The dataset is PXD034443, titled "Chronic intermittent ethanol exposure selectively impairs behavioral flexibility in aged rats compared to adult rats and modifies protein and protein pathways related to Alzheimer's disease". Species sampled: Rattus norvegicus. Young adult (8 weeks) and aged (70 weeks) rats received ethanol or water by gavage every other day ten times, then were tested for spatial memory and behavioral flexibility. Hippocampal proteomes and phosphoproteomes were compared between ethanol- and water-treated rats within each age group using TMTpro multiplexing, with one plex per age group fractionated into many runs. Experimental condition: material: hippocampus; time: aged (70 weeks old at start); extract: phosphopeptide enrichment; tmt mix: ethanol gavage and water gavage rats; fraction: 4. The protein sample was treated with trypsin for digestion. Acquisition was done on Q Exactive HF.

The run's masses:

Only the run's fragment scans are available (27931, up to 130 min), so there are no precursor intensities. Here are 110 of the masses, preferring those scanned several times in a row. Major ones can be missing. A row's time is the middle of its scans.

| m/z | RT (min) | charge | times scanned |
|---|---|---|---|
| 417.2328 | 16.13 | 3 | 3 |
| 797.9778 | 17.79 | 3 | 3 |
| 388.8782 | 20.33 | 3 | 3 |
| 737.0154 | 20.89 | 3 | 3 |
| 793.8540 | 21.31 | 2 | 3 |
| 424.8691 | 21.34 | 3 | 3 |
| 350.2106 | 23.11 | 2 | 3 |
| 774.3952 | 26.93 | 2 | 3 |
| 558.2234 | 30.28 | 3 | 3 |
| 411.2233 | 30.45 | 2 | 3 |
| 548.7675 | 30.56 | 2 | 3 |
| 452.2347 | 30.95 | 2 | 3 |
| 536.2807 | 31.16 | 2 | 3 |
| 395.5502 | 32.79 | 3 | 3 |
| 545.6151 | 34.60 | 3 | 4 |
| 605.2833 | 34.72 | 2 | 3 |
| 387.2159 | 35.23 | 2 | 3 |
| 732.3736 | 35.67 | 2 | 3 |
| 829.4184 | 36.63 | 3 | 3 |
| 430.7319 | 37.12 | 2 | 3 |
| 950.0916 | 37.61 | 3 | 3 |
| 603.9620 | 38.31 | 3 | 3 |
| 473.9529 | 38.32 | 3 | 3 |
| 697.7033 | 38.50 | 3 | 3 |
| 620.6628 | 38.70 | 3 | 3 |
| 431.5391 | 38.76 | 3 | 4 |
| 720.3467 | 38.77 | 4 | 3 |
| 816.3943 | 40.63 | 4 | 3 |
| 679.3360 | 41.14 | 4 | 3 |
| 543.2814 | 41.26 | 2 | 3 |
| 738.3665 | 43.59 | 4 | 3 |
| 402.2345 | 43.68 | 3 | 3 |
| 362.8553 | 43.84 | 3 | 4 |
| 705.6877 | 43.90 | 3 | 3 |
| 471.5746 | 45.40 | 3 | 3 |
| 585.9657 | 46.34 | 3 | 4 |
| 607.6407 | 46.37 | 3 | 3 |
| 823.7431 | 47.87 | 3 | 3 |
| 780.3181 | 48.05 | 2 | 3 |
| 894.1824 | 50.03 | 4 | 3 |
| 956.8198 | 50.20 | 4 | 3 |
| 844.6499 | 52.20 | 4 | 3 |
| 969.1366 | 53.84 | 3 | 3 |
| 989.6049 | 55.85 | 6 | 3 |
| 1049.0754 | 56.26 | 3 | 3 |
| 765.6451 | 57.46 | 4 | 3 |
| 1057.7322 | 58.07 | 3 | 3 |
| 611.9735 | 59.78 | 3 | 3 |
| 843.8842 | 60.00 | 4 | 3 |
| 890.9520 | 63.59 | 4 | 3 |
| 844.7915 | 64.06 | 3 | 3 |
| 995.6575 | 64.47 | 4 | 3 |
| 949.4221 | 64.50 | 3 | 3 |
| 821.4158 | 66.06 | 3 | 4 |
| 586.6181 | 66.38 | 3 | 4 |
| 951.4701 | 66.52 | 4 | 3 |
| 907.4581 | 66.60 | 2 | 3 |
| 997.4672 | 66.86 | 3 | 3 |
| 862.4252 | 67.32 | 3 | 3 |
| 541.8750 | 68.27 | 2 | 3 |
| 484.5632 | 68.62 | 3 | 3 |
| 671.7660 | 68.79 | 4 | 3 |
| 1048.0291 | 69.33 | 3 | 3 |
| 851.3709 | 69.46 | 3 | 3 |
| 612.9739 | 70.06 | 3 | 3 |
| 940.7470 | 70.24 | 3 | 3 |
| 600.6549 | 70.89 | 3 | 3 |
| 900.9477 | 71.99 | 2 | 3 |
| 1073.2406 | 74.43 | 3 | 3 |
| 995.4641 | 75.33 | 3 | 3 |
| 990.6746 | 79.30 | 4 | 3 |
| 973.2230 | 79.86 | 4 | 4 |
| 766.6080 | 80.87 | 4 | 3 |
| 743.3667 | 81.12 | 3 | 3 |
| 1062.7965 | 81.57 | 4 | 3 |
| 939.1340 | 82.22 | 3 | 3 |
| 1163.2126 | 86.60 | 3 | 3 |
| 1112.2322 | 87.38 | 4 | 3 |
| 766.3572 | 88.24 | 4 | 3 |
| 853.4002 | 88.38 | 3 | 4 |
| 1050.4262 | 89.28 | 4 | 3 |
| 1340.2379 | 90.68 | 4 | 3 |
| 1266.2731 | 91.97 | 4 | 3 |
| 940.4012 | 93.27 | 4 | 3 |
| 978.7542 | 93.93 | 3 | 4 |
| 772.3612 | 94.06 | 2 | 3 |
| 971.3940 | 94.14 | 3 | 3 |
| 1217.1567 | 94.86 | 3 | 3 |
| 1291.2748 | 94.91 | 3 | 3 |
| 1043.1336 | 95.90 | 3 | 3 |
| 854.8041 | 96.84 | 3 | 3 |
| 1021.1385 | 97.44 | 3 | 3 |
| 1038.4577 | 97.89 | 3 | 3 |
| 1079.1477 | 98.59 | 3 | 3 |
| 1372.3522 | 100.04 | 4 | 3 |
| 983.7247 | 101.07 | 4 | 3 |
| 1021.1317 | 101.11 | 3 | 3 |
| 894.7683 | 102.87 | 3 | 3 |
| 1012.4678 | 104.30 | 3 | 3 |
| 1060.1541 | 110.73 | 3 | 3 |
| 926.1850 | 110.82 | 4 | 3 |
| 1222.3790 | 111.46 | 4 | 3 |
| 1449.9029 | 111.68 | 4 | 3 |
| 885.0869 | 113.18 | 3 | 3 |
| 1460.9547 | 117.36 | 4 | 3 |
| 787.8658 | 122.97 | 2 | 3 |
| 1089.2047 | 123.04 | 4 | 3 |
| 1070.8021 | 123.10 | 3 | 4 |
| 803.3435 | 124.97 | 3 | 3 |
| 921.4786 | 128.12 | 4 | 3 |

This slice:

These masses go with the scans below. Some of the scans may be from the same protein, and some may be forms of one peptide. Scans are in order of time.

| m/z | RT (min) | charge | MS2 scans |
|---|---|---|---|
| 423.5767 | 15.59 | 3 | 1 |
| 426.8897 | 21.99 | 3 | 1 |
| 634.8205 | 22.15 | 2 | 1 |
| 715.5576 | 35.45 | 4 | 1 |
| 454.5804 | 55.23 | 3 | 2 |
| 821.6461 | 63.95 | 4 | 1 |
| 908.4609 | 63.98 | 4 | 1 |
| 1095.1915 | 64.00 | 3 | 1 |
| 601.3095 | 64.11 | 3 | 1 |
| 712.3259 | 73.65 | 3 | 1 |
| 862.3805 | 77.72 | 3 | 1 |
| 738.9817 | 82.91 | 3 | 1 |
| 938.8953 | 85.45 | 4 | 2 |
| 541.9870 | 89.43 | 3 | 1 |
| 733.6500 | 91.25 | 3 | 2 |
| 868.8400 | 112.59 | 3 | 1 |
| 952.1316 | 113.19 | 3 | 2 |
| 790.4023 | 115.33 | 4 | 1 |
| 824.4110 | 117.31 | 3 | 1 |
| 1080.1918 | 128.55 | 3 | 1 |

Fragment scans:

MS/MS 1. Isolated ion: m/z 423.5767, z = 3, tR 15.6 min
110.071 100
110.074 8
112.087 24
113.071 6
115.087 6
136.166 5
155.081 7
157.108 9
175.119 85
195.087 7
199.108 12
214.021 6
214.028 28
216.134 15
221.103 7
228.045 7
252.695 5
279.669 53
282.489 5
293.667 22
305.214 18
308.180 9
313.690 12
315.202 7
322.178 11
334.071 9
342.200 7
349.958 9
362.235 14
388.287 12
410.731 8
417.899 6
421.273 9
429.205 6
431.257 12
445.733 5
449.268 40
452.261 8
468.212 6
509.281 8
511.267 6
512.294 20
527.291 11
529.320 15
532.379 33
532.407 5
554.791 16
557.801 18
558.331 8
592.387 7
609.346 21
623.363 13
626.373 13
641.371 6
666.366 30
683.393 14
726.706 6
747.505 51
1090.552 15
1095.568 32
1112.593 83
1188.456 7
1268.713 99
Call: (+304.21)-GSHGPPTRR [very strong, 99%]
From: Rabphilin-3A (Rph3a, P47709)
Ion assignments: 175.119 -> y1, 529.320 -> y4, 626.373 -> y5, 313.690 -> y5^2, 683.393 -> y6, 342.200 -> y6^2, 410.731 -> y7^2, 362.235 -> b1, 449.268 -> b2, 293.667 -> b3^2, 322.178 -> b4^2, 157.108 -> y1-H2O, 512.294 -> y4-NH3, 609.346 -> y5-NH3, 666.366 -> y6-NH3, 445.733 -> y8-NH3^2, 431.257 -> b2-H2O, 421.273 -> a2, 558.331 -> a3, 417.899 -> parent-NH3^3, 1268.713 -> parent, 452.261 -> PPTR internal, 110.071 -> immonium H, 112.087 -> immonium R-NH3, 305.214 -> cleaved tag

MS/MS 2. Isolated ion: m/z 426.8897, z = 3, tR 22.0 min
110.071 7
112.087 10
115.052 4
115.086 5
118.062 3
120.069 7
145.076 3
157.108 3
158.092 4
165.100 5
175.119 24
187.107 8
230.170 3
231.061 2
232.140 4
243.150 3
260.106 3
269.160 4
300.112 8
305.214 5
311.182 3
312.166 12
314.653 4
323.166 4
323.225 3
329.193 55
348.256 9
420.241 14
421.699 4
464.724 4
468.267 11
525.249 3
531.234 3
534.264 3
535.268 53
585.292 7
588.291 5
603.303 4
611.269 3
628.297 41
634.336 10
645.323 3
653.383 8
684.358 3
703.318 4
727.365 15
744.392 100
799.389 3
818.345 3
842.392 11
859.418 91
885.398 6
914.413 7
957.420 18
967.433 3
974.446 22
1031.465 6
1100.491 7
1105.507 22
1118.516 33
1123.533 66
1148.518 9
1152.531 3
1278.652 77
Call: (+304.21)-N(+0.98)DVC(+57.02)RPGR [very strong, 99%]
From: Sodium/potassium-transporting ATPase subunit beta-2 (Atp1b2, P13638)
Ion assignments: 175.119 -> y1, 232.140 -> y2, 329.193 -> y3, 165.100 -> y3^2, 243.150 -> y4^2, 645.323 -> y5, 323.166 -> y5^2, 744.392 -> y6, 859.418 -> y7, 420.241 -> b1, 535.268 -> b2, 634.336 -> b3, 157.108 -> y1-H2O, 158.092 -> y1-NH3, 311.182 -> y3-H2O, 312.166 -> y3-NH3, 468.267 -> y4-NH3, 628.297 -> y5-NH3, 314.653 -> y5-NH3^2, 727.365 -> y6-NH3, 842.392 -> y7-NH3, 421.699 -> y7-NH3^2, 1278.652 -> parent, 260.106 -> VC(+57.02) internal, 531.234 -> DVC(+57.02)R internal, 112.087 -> immonium R-NH3, 305.214 -> cleaved tag

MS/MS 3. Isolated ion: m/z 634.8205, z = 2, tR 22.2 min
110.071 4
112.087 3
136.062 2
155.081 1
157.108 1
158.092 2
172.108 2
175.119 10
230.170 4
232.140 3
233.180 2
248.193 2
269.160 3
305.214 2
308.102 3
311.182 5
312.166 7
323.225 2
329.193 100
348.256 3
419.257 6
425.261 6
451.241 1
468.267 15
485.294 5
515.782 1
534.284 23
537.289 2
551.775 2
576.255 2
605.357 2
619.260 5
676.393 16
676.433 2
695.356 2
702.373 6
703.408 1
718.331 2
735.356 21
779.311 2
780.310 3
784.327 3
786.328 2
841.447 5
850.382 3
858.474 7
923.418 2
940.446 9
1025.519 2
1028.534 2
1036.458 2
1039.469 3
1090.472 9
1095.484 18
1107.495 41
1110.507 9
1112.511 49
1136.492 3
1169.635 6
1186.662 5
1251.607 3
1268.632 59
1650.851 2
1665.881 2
Relative to scan 2, this peptide measures about 10.02 Da lighter. Shared peaks include scan 2's y1, y2 and y3.
Call: (+304.21)-NDVC(+47.98)RPGR [strong, 90%]
From: Sodium/potassium-transporting ATPase subunit beta-2 (Atp1b2, P13638)
Ion assignments: 175.119 -> y1, 232.140 -> y2, 329.193 -> y3, 485.294 -> y4, 735.356 -> y6, 850.382 -> y7, 419.257 -> b1, 534.284 -> b2, 940.446 -> b5, 157.108 -> y1-H2O, 158.092 -> y1-NH3, 311.182 -> y3-H2O, 312.166 -> y3-NH3, 468.267 -> y4-NH3, 619.260 -> y5-NH3, 718.331 -> y6-NH3, 923.418 -> b5-NH3, 605.357 -> a3, 1268.632 -> parent, 155.081 -> PG internal, 308.102 -> C(+47.98)R internal, 112.087 -> immonium R-NH3, 305.214 -> cleaved tag

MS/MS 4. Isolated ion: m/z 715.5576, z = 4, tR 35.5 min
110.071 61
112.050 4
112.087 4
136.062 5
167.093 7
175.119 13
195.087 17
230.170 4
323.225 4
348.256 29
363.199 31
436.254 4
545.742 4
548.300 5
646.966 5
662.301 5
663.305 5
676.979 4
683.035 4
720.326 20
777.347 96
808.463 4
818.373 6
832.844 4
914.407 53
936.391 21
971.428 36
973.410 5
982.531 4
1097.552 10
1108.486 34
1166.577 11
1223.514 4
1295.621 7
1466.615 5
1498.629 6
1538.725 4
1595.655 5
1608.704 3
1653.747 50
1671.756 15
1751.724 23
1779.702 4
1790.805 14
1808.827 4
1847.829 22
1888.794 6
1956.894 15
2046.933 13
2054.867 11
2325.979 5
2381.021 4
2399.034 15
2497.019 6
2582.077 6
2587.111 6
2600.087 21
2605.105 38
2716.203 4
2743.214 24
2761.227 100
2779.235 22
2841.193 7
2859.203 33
Call: (+304.21)-MSTTTRDS(+79.97)EGWDHGHGGGAGDTSR [very strong, 98%]
From: Rabphilin-3A (Rph3a, P47709)
Ion assignments: 175.119 -> y1, 363.199 -> y3, 663.305 -> y7, 720.326 -> y8, 777.347 -> y9, 914.407 -> y10, 971.428 -> y11, 1108.486 -> y12, 1223.514 -> y13, 1466.615 -> y15, 1595.655 -> y16, 436.254 -> b1, 982.531 -> b6, 1097.552 -> b7, 1751.724 -> b12, 1888.794 -> b13, 973.410 -> b14^2, 2497.019 -> b21, 545.742 -> y12-H2O^2, 832.844 -> y17-H3PO4^2, 1779.702 -> y18-H3PO4, 2325.979 -> y23-H3PO4, 1166.577 -> b8-H3PO4, 1295.621 -> b9-H3PO4, 1538.725 -> b11-H3PO4, 1653.747 -> b12-H3PO4, 1790.805 -> b13-H3PO4, 936.391 -> b13-NH3^2, 1847.829 -> b14-H3PO4, 2399.034 -> b21-H3PO4, 2587.111 -> b23-H3PO4, 2859.203 -> parent, 167.093 -> HG-CO internal, 195.087 -> HG internal, 110.071 -> immonium H, 112.087 -> immonium R-NH3

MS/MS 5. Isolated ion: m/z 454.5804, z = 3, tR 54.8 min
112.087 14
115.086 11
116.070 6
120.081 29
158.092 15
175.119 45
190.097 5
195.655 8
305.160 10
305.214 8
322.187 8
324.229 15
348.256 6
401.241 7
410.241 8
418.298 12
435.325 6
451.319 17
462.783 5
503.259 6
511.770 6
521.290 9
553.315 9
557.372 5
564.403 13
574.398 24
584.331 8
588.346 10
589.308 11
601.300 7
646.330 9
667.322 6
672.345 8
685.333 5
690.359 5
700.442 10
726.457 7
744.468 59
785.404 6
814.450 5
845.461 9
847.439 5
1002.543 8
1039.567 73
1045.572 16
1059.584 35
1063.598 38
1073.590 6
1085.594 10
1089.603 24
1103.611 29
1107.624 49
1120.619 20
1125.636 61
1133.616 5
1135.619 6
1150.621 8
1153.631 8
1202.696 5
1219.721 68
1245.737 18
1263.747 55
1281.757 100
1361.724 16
Call: (+304.21)-IRTS(+79.97)PTFR [strong, 90%]
From: Large ribosomal subunit protein uL23 (Rpl23a, P62752)
Ion assignments: 175.119 -> y1, 322.187 -> y2, 418.298 -> b1, 574.398 -> b2, 158.092 -> y1-NH3, 305.160 -> y2-NH3, 503.259 -> y4-NH3, 589.308 -> y5-H3PO4, 690.359 -> y6-H3PO4, 557.372 -> b2-NH3, 744.468 -> b4-H3PO4, 511.770 -> b6-H2O^2, 1361.724 -> parent, 112.087 -> immonium R-NH3, 120.081 -> immonium F, 305.214 -> cleaved tag

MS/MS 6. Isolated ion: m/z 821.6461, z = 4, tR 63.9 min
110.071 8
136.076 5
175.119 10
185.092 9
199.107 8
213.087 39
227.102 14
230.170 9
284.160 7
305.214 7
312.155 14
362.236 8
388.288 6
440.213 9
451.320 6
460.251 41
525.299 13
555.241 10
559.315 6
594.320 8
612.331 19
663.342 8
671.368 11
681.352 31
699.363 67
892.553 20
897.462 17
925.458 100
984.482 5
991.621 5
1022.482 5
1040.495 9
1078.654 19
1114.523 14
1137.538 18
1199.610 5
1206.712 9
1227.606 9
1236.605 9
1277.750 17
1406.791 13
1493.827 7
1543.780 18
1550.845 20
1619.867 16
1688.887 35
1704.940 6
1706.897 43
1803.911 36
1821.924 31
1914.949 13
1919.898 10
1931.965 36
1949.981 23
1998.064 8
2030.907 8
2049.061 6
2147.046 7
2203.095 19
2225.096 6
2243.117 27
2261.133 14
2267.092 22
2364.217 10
Call: (+304.21)-GYSSPEPDVQDSS(+79.97)GSEAQSVK(+304.21)PSTR [strong, 90%]; alternatively (+304.21)-GYSSPEPDVQDS(+79.97)SGSEAQSVK(+304.21)PSTR [very weak, 10%]
The site of the modification is ambiguous.
From: Oxysterol-binding protein (Osbpl8, A0A0G2JXN8)
Ion assignments (first sequence): 175.119 -> y1, 460.251 -> y4, 892.553 -> y5, 991.621 -> y6, 1078.654 -> y7, 1206.712 -> y8, 1277.750 -> y9, 1406.791 -> y10, 1493.827 -> y11, 1550.845 -> y12, 1919.898 -> y15, 2147.046 -> y17, 362.236 -> b1, 525.299 -> b2, 612.331 -> b3, 699.363 -> b4, 925.458 -> b6, 1137.538 -> b8, 1236.605 -> b9, 1619.867 -> y13-H3PO4, 1706.897 -> y14-H3PO4, 1821.924 -> y15-H3PO4, 1949.981 -> y16-H3PO4, 2049.061 -> y17-H3PO4, 2261.133 -> y19-H3PO4, 594.320 -> b3-H2O, 681.352 -> b4-H2O, 671.368 -> a4, 897.462 -> a6, 185.092 -> SP internal, 199.107 -> PE-CO internal, 213.087 -> PD internal, 227.102 -> PE internal, 312.155 -> PDV internal, 440.213 -> PDVQ internal, 555.241 -> PDVQD internal, 136.076 -> immonium Y, 305.214 -> cleaved tag

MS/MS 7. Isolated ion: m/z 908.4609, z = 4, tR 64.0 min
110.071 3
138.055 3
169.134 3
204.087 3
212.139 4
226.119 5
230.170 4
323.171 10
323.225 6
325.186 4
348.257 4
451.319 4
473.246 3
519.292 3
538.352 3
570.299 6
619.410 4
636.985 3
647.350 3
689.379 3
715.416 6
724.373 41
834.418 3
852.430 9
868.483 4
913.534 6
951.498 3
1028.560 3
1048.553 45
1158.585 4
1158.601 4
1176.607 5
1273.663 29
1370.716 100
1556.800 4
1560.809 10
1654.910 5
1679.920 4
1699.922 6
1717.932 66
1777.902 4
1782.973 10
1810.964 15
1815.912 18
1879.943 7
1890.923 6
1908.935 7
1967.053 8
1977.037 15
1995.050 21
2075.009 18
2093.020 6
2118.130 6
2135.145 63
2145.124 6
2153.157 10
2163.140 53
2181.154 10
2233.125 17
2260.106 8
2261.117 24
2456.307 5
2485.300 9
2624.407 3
Call: (+304.21)-RANS(+79.97)VQASRPAPASMPSPAPPQPVQPGPPGGSR [weak, 50%]; alternatively (+304.21)-RANSVQAS(+79.97)RPAPASMPSPAPPQPVQPGPPGGSR [very weak, 30%]; alternatively (+304.21)-RANSVQASRPAPAS(+79.97)MPSPAPPQPVQPGPPGGSR [very weak, 10%]
The site of the modification is ambiguous.
From: Rabphilin-3A (Rph3a, P47709)
Ion assignments (first sequence): 473.246 -> y5, 570.299 -> y6, 724.373 -> y8, 852.430 -> y9, 951.498 -> y10, 1048.553 -> y11, 1176.607 -> y12, 1273.663 -> y13, 1370.716 -> y14, 1777.902 -> b14, 1908.935 -> b15, 636.985 -> b15^3, 2093.020 -> b17, 2261.117 -> b19, 834.418 -> y9-H2O, 1158.601 -> y12-H2O, 2260.106 -> y24-NH3, 715.416 -> b4-H3PO4, 1679.920 -> b14-H3PO4, 1810.964 -> b15-H3PO4, 1890.923 -> b15-H2O, 1995.050 -> b17-H3PO4, 2075.009 -> b17-H2O, 2163.140 -> b19-H3PO4, 2485.300 -> b22-H3PO4, 2233.125 -> a19, 1815.912 -> parent^2, 226.119 -> PQ internal, 323.171 -> PPQ internal, 325.186 -> QPV internal, 519.292 -> PPQPV internal, 647.350 -> PPQPVQ internal

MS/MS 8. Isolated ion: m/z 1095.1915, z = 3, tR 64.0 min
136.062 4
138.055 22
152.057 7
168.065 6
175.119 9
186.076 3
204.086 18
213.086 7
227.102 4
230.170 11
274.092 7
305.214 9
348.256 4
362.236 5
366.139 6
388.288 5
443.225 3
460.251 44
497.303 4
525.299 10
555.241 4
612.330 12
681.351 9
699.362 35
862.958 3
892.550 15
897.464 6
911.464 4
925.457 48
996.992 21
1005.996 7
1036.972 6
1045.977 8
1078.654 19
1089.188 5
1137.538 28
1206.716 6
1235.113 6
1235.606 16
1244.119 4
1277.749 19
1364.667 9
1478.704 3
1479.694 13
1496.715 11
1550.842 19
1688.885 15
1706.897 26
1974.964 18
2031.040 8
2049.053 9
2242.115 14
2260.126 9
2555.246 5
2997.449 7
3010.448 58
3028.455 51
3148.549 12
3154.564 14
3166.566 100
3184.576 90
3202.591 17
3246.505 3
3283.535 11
Same neutral mass as scan 6, in a different charge state and at about the same time. Recurring here: that scan's b8, y1, y4, y5, y7, y8, y9 and y12.
Call: (+304.21)-GYSSPEPDVQDSS(+79.97)GSEAQSVK(+304.21)PSTR [moderate, 75%]; alternatively (+304.21)-GYSSPEPDVQDS(+79.97)SGSEAQSVK(+304.21)PSTR [very weak, 20%]
The site of the modification is ambiguous.
From: Oxysterol-binding protein (Osbpl8, A0A0G2JXN8)
Ion assignments (first sequence): 175.119 -> y1, 460.251 -> y4, 892.550 -> y5, 1078.654 -> y7, 1206.716 -> y8, 1277.749 -> y9, 1550.842 -> y12, 362.236 -> b1, 525.299 -> b2, 612.330 -> b3, 699.362 -> b4, 925.457 -> b6, 1137.538 -> b8, 1364.667 -> b10, 1479.694 -> b11, 443.225 -> y4-NH3, 1706.897 -> y14-H3PO4, 911.464 -> y15-H3PO4^2, 2049.053 -> y17-H3PO4, 1244.119 -> y21-H3PO4^2, 681.351 -> b4-H2O, 497.303 -> a2, 897.464 -> a6, 1089.188 -> parent-H2O^3, 555.241 -> PDVQD internal, 305.214 -> cleaved tag

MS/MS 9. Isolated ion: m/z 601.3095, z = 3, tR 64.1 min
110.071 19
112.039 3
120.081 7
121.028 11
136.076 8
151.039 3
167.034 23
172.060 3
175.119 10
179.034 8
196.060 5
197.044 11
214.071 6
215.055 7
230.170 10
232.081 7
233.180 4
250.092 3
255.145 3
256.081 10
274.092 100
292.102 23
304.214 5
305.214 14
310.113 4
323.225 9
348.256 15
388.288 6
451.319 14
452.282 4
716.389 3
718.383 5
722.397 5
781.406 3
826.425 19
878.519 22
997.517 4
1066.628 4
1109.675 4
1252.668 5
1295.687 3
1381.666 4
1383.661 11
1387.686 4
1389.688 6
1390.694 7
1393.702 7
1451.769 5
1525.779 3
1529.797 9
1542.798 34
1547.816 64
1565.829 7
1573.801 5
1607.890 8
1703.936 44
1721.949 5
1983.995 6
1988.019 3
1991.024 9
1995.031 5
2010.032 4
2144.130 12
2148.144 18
Call: (+304.21)-FTTGDAMS(+79.97)K(+304.21)R [strong, 90%]
From: Coactosin-like protein (Cotl1, B0BNA5)
Ion assignments: 175.119 -> y1, 304.214 -> y2^2, 452.282 -> b1, 826.425 -> b5, 878.519 -> y5-H3PO4, 1252.668 -> y9-H3PO4, 120.081 -> immonium F, 305.214 -> cleaved tag

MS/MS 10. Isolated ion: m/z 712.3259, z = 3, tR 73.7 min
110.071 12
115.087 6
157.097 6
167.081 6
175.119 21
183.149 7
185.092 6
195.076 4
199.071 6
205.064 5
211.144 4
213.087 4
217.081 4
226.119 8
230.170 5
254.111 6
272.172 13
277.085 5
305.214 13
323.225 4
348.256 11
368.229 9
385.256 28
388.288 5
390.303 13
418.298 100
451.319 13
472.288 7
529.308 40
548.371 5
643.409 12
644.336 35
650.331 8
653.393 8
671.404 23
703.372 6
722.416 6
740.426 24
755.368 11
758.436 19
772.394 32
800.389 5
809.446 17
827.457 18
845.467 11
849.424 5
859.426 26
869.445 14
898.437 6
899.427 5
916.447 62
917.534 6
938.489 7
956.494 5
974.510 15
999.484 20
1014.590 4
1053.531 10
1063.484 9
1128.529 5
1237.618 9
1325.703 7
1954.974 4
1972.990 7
Call: (+304.21)-LPS(+79.97)SSSEM(+15.99)GSQDGSPLR [very weak, 30%]; alternatively (+304.21)-LPSS(+79.97)SSEM(+15.99)GSQDGSPLR [very weak, 25%]; alternatively (+304.21)-LPSSS(+79.97)SEM(+15.99)GSQDGSPLR [very weak, 25%]; alternatively (+304.21)-LPSSSS(+79.97)EM(+15.99)GSQDGSPLR [very weak, 20%]
The site of the modification is ambiguous.
From: Glutathione hydrolase 7 (Ggt7, Q99MZ4)
Ion assignments (first sequence): 175.119 -> y1, 385.256 -> y3, 472.288 -> y4, 529.308 -> y5, 644.336 -> y6, 772.394 -> y7, 859.426 -> y8, 916.447 -> y9, 1063.484 -> y10, 418.298 -> b1, 368.229 -> y3-NH3, 755.368 -> y7-NH3, 898.437 -> y9-H2O, 899.427 -> y9-NH3, 999.484 -> y10-CH4SO, 1128.529 -> y11-CH4SO, 671.404 -> b4-H3PO4, 758.436 -> b5-H3PO4, 845.467 -> b6-H3PO4, 974.510 -> b7-H3PO4, 390.303 -> a1, 157.097 -> SP-CO internal, 167.081 -> SP-H2O internal, 183.149 -> PL-CO internal, 185.092 -> SP internal, 199.071 -> SE-H2O internal, 205.064 -> M(+15.99)G internal, 211.144 -> PL internal, 217.081 -> SE internal, 277.085 -> EM(+15.99) internal, 305.214 -> cleaved tag

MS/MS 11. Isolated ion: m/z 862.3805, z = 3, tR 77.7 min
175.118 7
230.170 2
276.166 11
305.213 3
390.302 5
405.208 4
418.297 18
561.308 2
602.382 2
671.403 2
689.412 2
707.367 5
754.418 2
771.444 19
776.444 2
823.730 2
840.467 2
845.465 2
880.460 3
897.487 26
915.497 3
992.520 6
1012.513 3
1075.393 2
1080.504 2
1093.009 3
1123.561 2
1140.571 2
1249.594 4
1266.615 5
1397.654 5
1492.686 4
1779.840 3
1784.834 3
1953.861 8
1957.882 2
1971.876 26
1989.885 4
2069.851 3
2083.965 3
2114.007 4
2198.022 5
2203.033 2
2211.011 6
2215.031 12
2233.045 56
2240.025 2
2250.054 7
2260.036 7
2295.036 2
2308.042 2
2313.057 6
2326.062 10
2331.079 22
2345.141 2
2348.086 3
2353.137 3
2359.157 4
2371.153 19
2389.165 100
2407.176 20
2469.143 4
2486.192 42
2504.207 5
Call: (+304.21)-LPSSSSEMGS(+79.97)QDGS(+79.97)PLRETR [very strong, 98%]
From: Glutathione hydrolase 7 (Ggt7, Q99MZ4)
Ion assignments: 175.118 -> y1, 276.166 -> y2, 405.208 -> y3, 561.308 -> y4, 771.444 -> y6, 418.297 -> b1, 602.382 -> b3, 689.412 -> b4, 776.444 -> b5, 992.520 -> b7, 1123.561 -> b8, 754.418 -> y6-NH3, 840.467 -> y7-H3PO4, 897.487 -> y8-H3PO4, 1012.513 -> y9-H3PO4, 1140.571 -> y10-H3PO4, 2069.851 -> y19-H3PO4, 671.403 -> b4-H2O, 845.465 -> b6-H2O, 1249.594 -> b10-H3PO4, 1492.686 -> b12-H3PO4, 390.302 -> a1, 305.213 -> cleaved tag

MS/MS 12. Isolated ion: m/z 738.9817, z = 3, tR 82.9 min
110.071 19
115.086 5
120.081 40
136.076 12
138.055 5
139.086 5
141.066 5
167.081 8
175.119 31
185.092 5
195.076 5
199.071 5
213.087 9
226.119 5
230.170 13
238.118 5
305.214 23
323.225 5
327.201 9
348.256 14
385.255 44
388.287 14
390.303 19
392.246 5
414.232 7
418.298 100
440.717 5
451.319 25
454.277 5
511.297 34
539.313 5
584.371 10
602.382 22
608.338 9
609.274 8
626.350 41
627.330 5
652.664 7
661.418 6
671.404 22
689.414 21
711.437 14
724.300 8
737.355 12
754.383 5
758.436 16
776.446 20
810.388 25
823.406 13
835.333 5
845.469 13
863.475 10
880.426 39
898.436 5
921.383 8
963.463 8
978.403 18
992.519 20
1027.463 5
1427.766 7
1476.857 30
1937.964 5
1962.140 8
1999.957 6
Compared with scan 11, the neutral mass is about 370.20 Da lighter. The peaks in common include that scan's b1, b3, b4, b5, b7 and y1.
Call: (+304.21)-LPSSSSEM(+15.99)GS(+79.97)QDGS(+79.97)PLR [very strong, 99%]
From: Glutathione hydrolase 7 (Ggt7, Q99MZ4)
Ion assignments: 175.119 -> y1, 385.255 -> y3, 609.274 -> y5, 724.300 -> y6, 418.298 -> b1, 602.382 -> b3, 689.414 -> b4, 776.446 -> b5, 863.475 -> b6, 992.519 -> b7, 454.277 -> y4-H3PO4, 511.297 -> y5-H3PO4, 754.383 -> y7-H3PO4, 835.333 -> y7-NH3, 921.383 -> y8-H3PO4, 978.403 -> y9-H3PO4, 584.371 -> b3-H2O, 671.404 -> b4-H2O, 758.436 -> b5-H2O, 845.469 -> b6-H2O, 390.303 -> a1, 661.418 -> a4, 167.081 -> PS-H2O internal, 185.092 -> PS internal, 305.214 -> cleaved tag

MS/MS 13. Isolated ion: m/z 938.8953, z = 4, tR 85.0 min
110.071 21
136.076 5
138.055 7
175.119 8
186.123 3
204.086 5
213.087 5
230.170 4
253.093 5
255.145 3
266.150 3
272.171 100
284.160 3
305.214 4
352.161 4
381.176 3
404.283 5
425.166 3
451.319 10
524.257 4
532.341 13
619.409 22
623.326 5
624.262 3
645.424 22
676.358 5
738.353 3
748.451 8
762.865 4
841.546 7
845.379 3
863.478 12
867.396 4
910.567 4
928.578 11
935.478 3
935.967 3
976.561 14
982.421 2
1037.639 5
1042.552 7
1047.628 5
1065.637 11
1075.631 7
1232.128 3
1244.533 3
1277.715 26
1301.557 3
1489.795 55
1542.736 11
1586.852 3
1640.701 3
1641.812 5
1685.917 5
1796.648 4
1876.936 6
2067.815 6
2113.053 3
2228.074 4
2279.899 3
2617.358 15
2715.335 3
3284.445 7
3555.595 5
Call: (+304.21)-VQIPVSHPDPDPVS(+79.97)DNEDDSY(+79.97)DEDVHDPR [weak, 50%]; alternatively (+304.21)-VQIPVSHPDPDPVS(+79.97)DNEDDS(+79.97)YDEDVHDPR [weak, 45%]
The site of the modification is ambiguous.
From: Tight junction protein ZO-1 (Tjp1, A0A0G2K2P5)
Ion assignments (first sequence): 175.119 -> y1, 272.171 -> y2, 524.257 -> y4, 623.326 -> y5, 738.353 -> y6, 867.396 -> y7, 982.421 -> y8, 404.283 -> b1, 532.341 -> b2, 645.424 -> b3, 841.546 -> b5, 928.578 -> b6, 1065.637 -> b7, 1277.715 -> b9, 1489.795 -> b11, 1586.852 -> b12, 1685.917 -> b13, 255.145 -> y2-NH3, 910.567 -> b6-H2O, 1047.628 -> b7-H2O, 935.478 -> b15-H3PO4^2, 2113.053 -> b17-H3PO4, 2228.074 -> b18-H3PO4, 1037.639 -> a7, 213.087 -> PD internal, 253.093 -> HD internal, 266.150 -> PVS-H2O internal, 284.160 -> PVS internal, 352.161 -> DVH internal, 425.166 -> PDPD internal, 110.071 -> immonium H, 136.076 -> immonium Y, 305.214 -> cleaved tag

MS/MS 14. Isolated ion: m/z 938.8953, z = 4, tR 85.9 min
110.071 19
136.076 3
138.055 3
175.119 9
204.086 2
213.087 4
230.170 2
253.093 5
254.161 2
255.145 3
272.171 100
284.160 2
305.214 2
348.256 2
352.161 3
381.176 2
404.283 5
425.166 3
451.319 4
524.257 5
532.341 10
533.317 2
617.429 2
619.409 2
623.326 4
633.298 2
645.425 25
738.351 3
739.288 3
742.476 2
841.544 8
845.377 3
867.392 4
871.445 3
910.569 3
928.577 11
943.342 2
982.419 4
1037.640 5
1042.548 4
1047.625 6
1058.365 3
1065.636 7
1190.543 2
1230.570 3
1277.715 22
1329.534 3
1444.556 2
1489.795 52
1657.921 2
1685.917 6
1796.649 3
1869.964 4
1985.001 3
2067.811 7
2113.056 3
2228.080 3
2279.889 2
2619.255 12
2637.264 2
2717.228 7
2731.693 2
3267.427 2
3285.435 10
Call: (+304.21)-VQIPVSHPDPDPVS(+79.97)DNEDDS(+79.97)YDEDVHDPR [very strong, 99%]
From: Tight junction protein ZO-1 (Tjp1, A0A0G2K2P5)
Ion assignments: 175.119 -> y1, 272.171 -> y2, 524.257 -> y4, 623.326 -> y5, 738.351 -> y6, 867.392 -> y7, 982.419 -> y8, 404.283 -> b1, 532.341 -> b2, 645.425 -> b3, 742.476 -> b4, 841.544 -> b5, 928.577 -> b6, 1065.636 -> b7, 533.317 -> b7^2, 1277.715 -> b9, 1489.795 -> b11, 1685.917 -> b13, 254.161 -> y2-H2O, 255.145 -> y2-NH3, 1329.534 -> y11-H3PO4, 1444.556 -> y12-H3PO4, 910.569 -> b6-H2O, 1047.625 -> b7-H2O, 1869.964 -> b15-H3PO4, 2113.056 -> b17-H3PO4, 2228.080 -> b18-H3PO4, 617.429 -> a3, 1037.640 -> a7, 1657.921 -> a13, 213.087 -> PD internal, 253.093 -> HD internal, 284.160 -> PVS internal, 352.161 -> DVH internal, 425.166 -> PDPD internal, 633.298 -> PVSHPD internal, 110.071 -> immonium H, 136.076 -> immonium Y, 305.214 -> cleaved tag

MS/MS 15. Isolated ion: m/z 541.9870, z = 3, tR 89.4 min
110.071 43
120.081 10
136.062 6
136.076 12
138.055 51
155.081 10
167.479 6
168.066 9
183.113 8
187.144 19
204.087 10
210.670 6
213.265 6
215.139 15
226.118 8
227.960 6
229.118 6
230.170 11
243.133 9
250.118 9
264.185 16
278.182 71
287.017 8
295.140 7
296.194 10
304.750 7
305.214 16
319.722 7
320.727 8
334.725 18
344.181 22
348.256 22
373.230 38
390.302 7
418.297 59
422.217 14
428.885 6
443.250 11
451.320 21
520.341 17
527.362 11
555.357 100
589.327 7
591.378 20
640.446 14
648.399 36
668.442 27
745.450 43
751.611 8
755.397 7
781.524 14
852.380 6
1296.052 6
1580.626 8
Call: (+304.21)-LHLLPGAS(+79.97)K(+304.21) [very strong, 98%]
From: Rabphilin-3A (Rph3a, P47709) (or a close relative)
Ion assignments: 451.320 -> y1, 422.217 -> y5^2, 418.297 -> b1, 555.357 -> b2, 278.182 -> b2^2, 668.442 -> b3, 334.725 -> b3^2, 781.524 -> b4, 520.341 -> y2-H3PO4, 591.378 -> y3-H3PO4, 296.194 -> y3-H3PO4^2, 648.399 -> y4-H3PO4, 745.450 -> y5-H3PO4, 373.230 -> y5-H3PO4^2, 390.302 -> a1, 527.362 -> a2, 640.446 -> a3, 155.081 -> PG internal, 226.118 -> PGA internal, 110.071 -> immonium H, 305.214 -> cleaved tag

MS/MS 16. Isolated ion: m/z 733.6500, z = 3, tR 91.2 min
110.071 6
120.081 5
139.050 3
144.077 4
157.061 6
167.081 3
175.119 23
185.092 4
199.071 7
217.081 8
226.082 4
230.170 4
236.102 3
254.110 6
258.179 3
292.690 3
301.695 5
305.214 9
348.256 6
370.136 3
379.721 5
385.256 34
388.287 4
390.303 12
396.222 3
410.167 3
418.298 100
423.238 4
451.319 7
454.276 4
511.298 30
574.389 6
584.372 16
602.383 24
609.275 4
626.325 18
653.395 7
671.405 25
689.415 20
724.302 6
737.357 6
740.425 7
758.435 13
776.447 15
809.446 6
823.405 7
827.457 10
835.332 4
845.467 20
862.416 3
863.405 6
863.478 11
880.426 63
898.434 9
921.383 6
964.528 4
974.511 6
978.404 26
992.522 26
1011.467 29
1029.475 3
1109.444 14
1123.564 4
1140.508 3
Compared with scan 12, the neutral mass is about 16.00 Da lighter. Recurring here: scan 12's b4, b5, b6, b7, y1, y3, y5 and y6.
Call: (+304.21)-LPSSSSEMGS(+79.97)QDGS(+79.97)PLR [very strong, 99%]
From: Glutathione hydrolase 7 (Ggt7, Q99MZ4)
Ion assignments: 175.119 -> y1, 385.256 -> y3, 609.275 -> y5, 724.302 -> y6, 418.298 -> b1, 602.383 -> b3, 689.415 -> b4, 776.447 -> b5, 863.478 -> b6, 992.522 -> b7, 1123.564 -> b8, 454.276 -> y4-H3PO4, 511.298 -> y5-H3PO4, 626.325 -> y6-H3PO4, 835.332 -> y7-NH3, 921.383 -> y8-H3PO4, 978.404 -> y9-H3PO4, 1109.444 -> y10-H3PO4, 584.372 -> b3-H2O, 671.405 -> b4-H2O, 758.435 -> b5-H2O, 845.467 -> b6-H2O, 974.511 -> b7-H2O, 390.303 -> a1, 574.389 -> a3, 964.528 -> a7, 167.081 -> PS-H2O internal, 185.092 -> PS internal, 199.071 -> SE-H2O internal, 217.081 -> SE internal, 305.214 -> cleaved tag

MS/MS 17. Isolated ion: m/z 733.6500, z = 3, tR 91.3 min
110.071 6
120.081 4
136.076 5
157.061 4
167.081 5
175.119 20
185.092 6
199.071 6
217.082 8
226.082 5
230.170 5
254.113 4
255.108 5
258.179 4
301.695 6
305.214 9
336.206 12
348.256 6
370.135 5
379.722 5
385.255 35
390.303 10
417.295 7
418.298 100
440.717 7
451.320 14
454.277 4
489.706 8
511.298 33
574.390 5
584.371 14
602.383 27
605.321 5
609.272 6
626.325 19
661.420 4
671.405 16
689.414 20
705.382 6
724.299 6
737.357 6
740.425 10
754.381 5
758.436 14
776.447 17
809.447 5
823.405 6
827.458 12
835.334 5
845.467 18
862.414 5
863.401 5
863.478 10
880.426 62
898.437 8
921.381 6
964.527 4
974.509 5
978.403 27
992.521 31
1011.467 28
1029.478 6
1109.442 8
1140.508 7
The same precursor as scan 16 and at about the same time. Recurring here: scan 16's b4, b5, b6, b7, y1, y3, y5 and y6.
Call: (+304.21)-LPSSSSEMGS(+79.97)QDGS(+79.97)PLR [very strong, 99%]
From: Glutathione hydrolase 7 (Ggt7, Q99MZ4)
Ion assignments: 175.119 -> y1, 385.255 -> y3, 609.272 -> y5, 724.299 -> y6, 418.298 -> b1, 602.383 -> b3, 689.414 -> b4, 776.447 -> b5, 863.478 -> b6, 992.521 -> b7, 454.277 -> y4-H3PO4, 511.298 -> y5-H3PO4, 626.325 -> y6-H3PO4, 754.381 -> y7-H3PO4, 835.334 -> y7-NH3, 921.381 -> y8-H3PO4, 978.403 -> y9-H3PO4, 489.706 -> y9-H3PO4^2, 1109.442 -> y10-H3PO4, 584.371 -> b3-H2O, 671.405 -> b4-H2O, 758.436 -> b5-H2O, 845.467 -> b6-H2O, 974.509 -> b7-H2O, 390.303 -> a1, 574.390 -> a3, 661.420 -> a4, 964.527 -> a7, 167.081 -> PS-H2O internal, 185.092 -> PS internal, 199.071 -> SE-H2O internal, 217.082 -> SE internal, 305.214 -> cleaved tag

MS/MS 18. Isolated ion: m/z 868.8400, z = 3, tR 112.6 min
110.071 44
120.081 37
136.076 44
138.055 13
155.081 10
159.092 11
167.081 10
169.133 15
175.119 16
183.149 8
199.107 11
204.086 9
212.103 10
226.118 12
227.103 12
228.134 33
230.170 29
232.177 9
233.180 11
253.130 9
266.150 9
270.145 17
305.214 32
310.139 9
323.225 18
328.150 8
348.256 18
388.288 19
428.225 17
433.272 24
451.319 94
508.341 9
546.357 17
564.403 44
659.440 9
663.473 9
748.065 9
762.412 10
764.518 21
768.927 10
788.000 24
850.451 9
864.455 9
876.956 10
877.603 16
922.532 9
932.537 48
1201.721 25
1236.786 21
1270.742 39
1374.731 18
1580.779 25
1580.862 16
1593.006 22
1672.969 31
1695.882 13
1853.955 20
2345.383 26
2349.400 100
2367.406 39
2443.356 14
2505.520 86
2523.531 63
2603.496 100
Call: (+304.21)-QILSADLRS(+79.97)PVYLTVLK(+304.21) [very strong, 99%]
From: Aminopeptidase (Npepps, F1M9V7)
Ion assignments: 451.319 -> y1, 564.403 -> y2, 663.473 -> y3, 764.518 -> y4, 877.603 -> y5, 1236.786 -> y8, 1672.969 -> y11, 433.272 -> b1, 546.357 -> b2, 659.440 -> b3, 932.537 -> b6, 1201.721 -> b8, 864.455 -> b12^2, 788.000 -> y11-H3PO4^2, 1270.742 -> b9-H3PO4, 922.532 -> b14-H3PO4^2, 136.076 -> immonium Y, 305.214 -> cleaved tag

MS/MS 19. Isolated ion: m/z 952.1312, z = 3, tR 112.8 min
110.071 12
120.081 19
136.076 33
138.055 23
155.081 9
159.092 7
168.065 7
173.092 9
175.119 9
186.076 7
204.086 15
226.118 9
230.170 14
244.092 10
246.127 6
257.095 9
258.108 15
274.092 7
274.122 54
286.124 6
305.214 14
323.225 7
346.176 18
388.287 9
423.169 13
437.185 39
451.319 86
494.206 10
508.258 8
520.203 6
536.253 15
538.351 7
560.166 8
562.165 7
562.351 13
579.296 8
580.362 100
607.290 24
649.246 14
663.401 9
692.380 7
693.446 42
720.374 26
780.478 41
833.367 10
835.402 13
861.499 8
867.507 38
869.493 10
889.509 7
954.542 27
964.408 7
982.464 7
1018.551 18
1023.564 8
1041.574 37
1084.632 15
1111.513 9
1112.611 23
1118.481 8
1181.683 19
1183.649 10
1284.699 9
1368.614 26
Call: LC(+57.02)YVALDFEQEMATAASSSSLEK(+304.21) [very strong, 99%]
From: Actin, cytoplasmic 2 (Actg1, P63259) (or a close relative)
Ion assignments: 451.319 -> y1, 580.362 -> y2, 693.446 -> y3, 780.478 -> y4, 867.507 -> y5, 954.542 -> y6, 1041.574 -> y7, 1112.611 -> y8, 1183.649 -> y9, 1284.699 -> y10, 274.122 -> b2, 437.185 -> b3, 536.253 -> b4, 607.290 -> b5, 720.374 -> b6, 835.402 -> b7, 982.464 -> b8, 1111.513 -> b9, 1368.614 -> b11, 562.351 -> y2-H2O, 1023.564 -> y7-H2O, 246.127 -> a2, 508.258 -> a4, 579.296 -> a5, 692.380 -> a6, 155.081 -> AT-H2O internal, 173.092 -> AT internal, 258.108 -> EQ internal, 423.169 -> C(+57.02)YV internal, 494.206 -> C(+57.02)YVA internal, 520.203 -> DFEQ internal, 120.081 -> immonium F, 136.076 -> immonium Y, 305.214 -> cleaved tag

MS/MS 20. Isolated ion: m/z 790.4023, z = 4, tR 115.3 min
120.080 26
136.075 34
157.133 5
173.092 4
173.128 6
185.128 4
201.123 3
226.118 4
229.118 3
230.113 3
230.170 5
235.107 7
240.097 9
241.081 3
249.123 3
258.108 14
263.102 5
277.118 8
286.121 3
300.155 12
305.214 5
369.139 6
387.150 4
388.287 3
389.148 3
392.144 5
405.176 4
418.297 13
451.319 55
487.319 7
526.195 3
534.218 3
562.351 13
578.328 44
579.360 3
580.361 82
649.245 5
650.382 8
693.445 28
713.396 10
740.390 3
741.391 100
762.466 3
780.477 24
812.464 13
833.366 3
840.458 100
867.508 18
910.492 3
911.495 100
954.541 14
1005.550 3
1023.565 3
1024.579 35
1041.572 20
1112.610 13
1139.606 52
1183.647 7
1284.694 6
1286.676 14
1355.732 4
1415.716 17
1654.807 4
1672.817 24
Against scan 19, this peptide measures about 304.21 Da heavier. Shared peaks include scan 19's y3, y4, y5, y6, y7, y8, y9 and y10. Shifted by that mass: that scan's b2 to 578.328, b3 to 741.391, b4 to 840.458, b5 to 911.495, b6 to 1024.579.
Call: (+304.21)-LC(+57.02)YVALDFEQEMATAASSSSLEK(+304.21) [very strong, 99%]
From: Actin, cytoplasmic 2 (Actg1, P63259) (or a close relative)
Ion assignments: 451.319 -> y1, 580.361 -> y2, 693.445 -> y3, 780.477 -> y4, 867.508 -> y5, 954.541 -> y6, 1041.572 -> y7, 1112.610 -> y8, 1183.647 -> y9, 1284.694 -> y10, 1355.732 -> y11, 418.297 -> b1, 578.328 -> b2, 741.391 -> b3, 840.458 -> b4, 911.495 -> b5, 1024.579 -> b6, 1139.606 -> b7, 1286.676 -> b8, 1415.716 -> b9, 1672.817 -> b11, 562.351 -> y2-H2O, 762.466 -> y4-H2O, 1023.565 -> y7-H2O, 1654.807 -> b11-H2O, 713.396 -> a3, 812.464 -> a4, 157.133 -> AL-CO internal, 173.092 -> AT internal, 173.128 -> SL-CO internal, 185.128 -> AL internal, 201.123 -> SL internal, 229.118 -> LD internal, 230.113 -> AAS internal, 235.107 -> DF-CO internal, 240.097 -> EQ-H2O internal, 249.123 -> FE-CO internal, 258.108 -> EQ internal, 263.102 -> DF internal, 277.118 -> FE internal, 300.155 -> ALD internal, 369.139 -> EQE-H2O internal, 387.150 -> EQE internal, 389.148 -> QEM internal, 392.144 -> DFE internal, 405.176 -> FEQ internal, 534.218 -> FEQE internal, 120.080 -> immonium F, 136.075 -> immonium Y, 305.214 -> cleaved tag

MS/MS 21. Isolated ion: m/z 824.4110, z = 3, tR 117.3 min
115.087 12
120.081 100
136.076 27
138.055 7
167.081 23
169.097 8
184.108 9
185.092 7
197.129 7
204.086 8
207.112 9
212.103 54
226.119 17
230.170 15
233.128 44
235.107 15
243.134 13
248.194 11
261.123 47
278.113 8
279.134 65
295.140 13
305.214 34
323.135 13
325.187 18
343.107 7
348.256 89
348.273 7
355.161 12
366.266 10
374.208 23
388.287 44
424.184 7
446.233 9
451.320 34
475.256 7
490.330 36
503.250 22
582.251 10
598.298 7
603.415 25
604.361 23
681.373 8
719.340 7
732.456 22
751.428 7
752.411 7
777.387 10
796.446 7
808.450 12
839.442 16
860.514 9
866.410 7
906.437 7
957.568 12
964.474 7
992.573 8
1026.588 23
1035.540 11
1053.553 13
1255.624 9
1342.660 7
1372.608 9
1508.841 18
Call: not identified

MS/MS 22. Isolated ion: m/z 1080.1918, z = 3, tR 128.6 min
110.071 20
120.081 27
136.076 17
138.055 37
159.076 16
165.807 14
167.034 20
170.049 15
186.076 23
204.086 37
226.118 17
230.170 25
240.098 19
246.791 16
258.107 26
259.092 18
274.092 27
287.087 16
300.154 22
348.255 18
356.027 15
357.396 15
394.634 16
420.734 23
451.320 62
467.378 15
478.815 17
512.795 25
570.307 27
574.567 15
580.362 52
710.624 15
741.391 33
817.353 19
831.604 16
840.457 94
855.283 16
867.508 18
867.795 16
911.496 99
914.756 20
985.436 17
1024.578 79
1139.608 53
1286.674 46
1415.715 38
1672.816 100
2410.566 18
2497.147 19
Call: (+304.21)-LC(+57.02)YVALDFEQEMATAASS(+79.97)SSLEK(+304.21) [weak, 45%]; alternatively (+304.21)-LC(+57.02)YVALDFEQEMATAAS(+79.97)SSSLEK(+304.21) [weak, 40%]; alternatively (+304.21)-LC(+57.02)YVALDFEQEMAT(+79.97)AASSSSLEK(+304.21) [very weak, 5%]
The site of the modification is ambiguous.
From: Actin, cytoplasmic 2 (Actg1, P63259) (or a close relative)
Ion assignments (first sequence): 451.320 -> y1, 580.362 -> y2, 867.508 -> y5, 741.391 -> b3, 840.457 -> b4, 911.496 -> b5, 1024.578 -> b6, 1139.608 -> b7, 1286.674 -> b8, 1415.715 -> b9, 1672.816 -> b11, 159.076 -> AS internal, 240.098 -> EQ-H2O internal, 258.107 -> EQ internal, 300.154 -> ALD internal, 120.081 -> immonium F, 136.076 -> immonium Y

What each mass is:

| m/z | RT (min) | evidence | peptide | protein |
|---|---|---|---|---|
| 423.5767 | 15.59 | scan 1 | (+304.21)-GSHGPPTRR | Rph3a |
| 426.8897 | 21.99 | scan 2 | (+304.21)-N(+0.98)DVC(+57.02)RPGR | Atp1b2 |
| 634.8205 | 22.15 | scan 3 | (+304.21)-NDVC(+47.98)RPGR | Atp1b2 |
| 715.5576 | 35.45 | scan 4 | (+304.21)-MSTTTRDS(+79.97)EGWDHGHGGGAGDTSR | Rph3a |
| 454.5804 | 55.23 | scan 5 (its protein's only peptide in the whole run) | (+304.21)-IRTS(+79.97)PTFR | Rpl23a (rests on one peptide) |
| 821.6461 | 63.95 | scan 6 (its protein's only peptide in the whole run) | (+304.21)-GYSSPEPDVQDSS(+79.97)GSEAQSVK(+304.21)PSTR (site uncertain) | Osbpl8 (rests on one peptide) |
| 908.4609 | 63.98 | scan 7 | (+304.21)-RANS(+79.97)VQASRPAPASMPSPAPPQPVQPGPPGGSR (site uncertain) | Rph3a |
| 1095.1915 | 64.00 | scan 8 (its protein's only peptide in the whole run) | (+304.21)-GYSSPEPDVQDSS(+79.97)GSEAQSVK(+304.21)PSTR (site uncertain) | Osbpl8 (rests on one peptide) |
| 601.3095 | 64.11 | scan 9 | (+304.21)-FTTGDAMS(+79.97)K(+304.21)R | Cotl1 |
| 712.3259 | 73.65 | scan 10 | (+304.21)-LPS(+79.97)SSSEM(+15.99)GSQDGSPLR (site uncertain) | Ggt7 |
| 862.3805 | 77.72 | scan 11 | (+304.21)-LPSSSSEMGS(+79.97)QDGS(+79.97)PLRETR | Ggt7 |
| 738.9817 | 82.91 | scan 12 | (+304.21)-LPSSSSEM(+15.99)GS(+79.97)QDGS(+79.97)PLR | Ggt7 |
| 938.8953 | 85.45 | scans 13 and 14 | (+304.21)-VQIPVSHPDPDPVS(+79.97)DNEDDS(+79.97)YDEDVHDPR | Tjp1 |
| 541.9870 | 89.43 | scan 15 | (+304.21)-LHLLPGAS(+79.97)K(+304.21) | Rph3a (or a close relative) |
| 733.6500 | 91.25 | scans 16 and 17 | (+304.21)-LPSSSSEMGS(+79.97)QDGS(+79.97)PLR | Ggt7 |
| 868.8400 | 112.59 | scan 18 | (+304.21)-QILSADLRS(+79.97)PVYLTVLK(+304.21) | Npepps |
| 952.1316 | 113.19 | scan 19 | LC(+57.02)YVALDFEQEMATAASSSSLEK(+304.21) | Actg1 (or a close relative) |
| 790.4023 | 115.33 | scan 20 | (+304.21)-LC(+57.02)YVALDFEQEMATAASSSSLEK(+304.21) | Actg1 (or a close relative) |
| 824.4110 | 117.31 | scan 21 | no label | - |
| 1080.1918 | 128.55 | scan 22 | (+304.21)-LC(+57.02)YVALDFEQEMATAASS(+79.97)SSLEK(+304.21) (site uncertain) | Actg1 (or a close relative) |

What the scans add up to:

- Scans 1, 4, 7 and 15: 4 peptides of Rabphilin-3A (Rph3a, P47709). These scans cover residues 224-232, 238-261, 271-303 and 424-432 of its 684 residues. 1 of the peptides could also come from a close relative.
- Scans 10, 11, 12, 16 and 17: 2 peptides of Glutathione hydrolase 7 (Ggt7, Q99MZ4). These scans cover residues 70-89 of its 662 residues.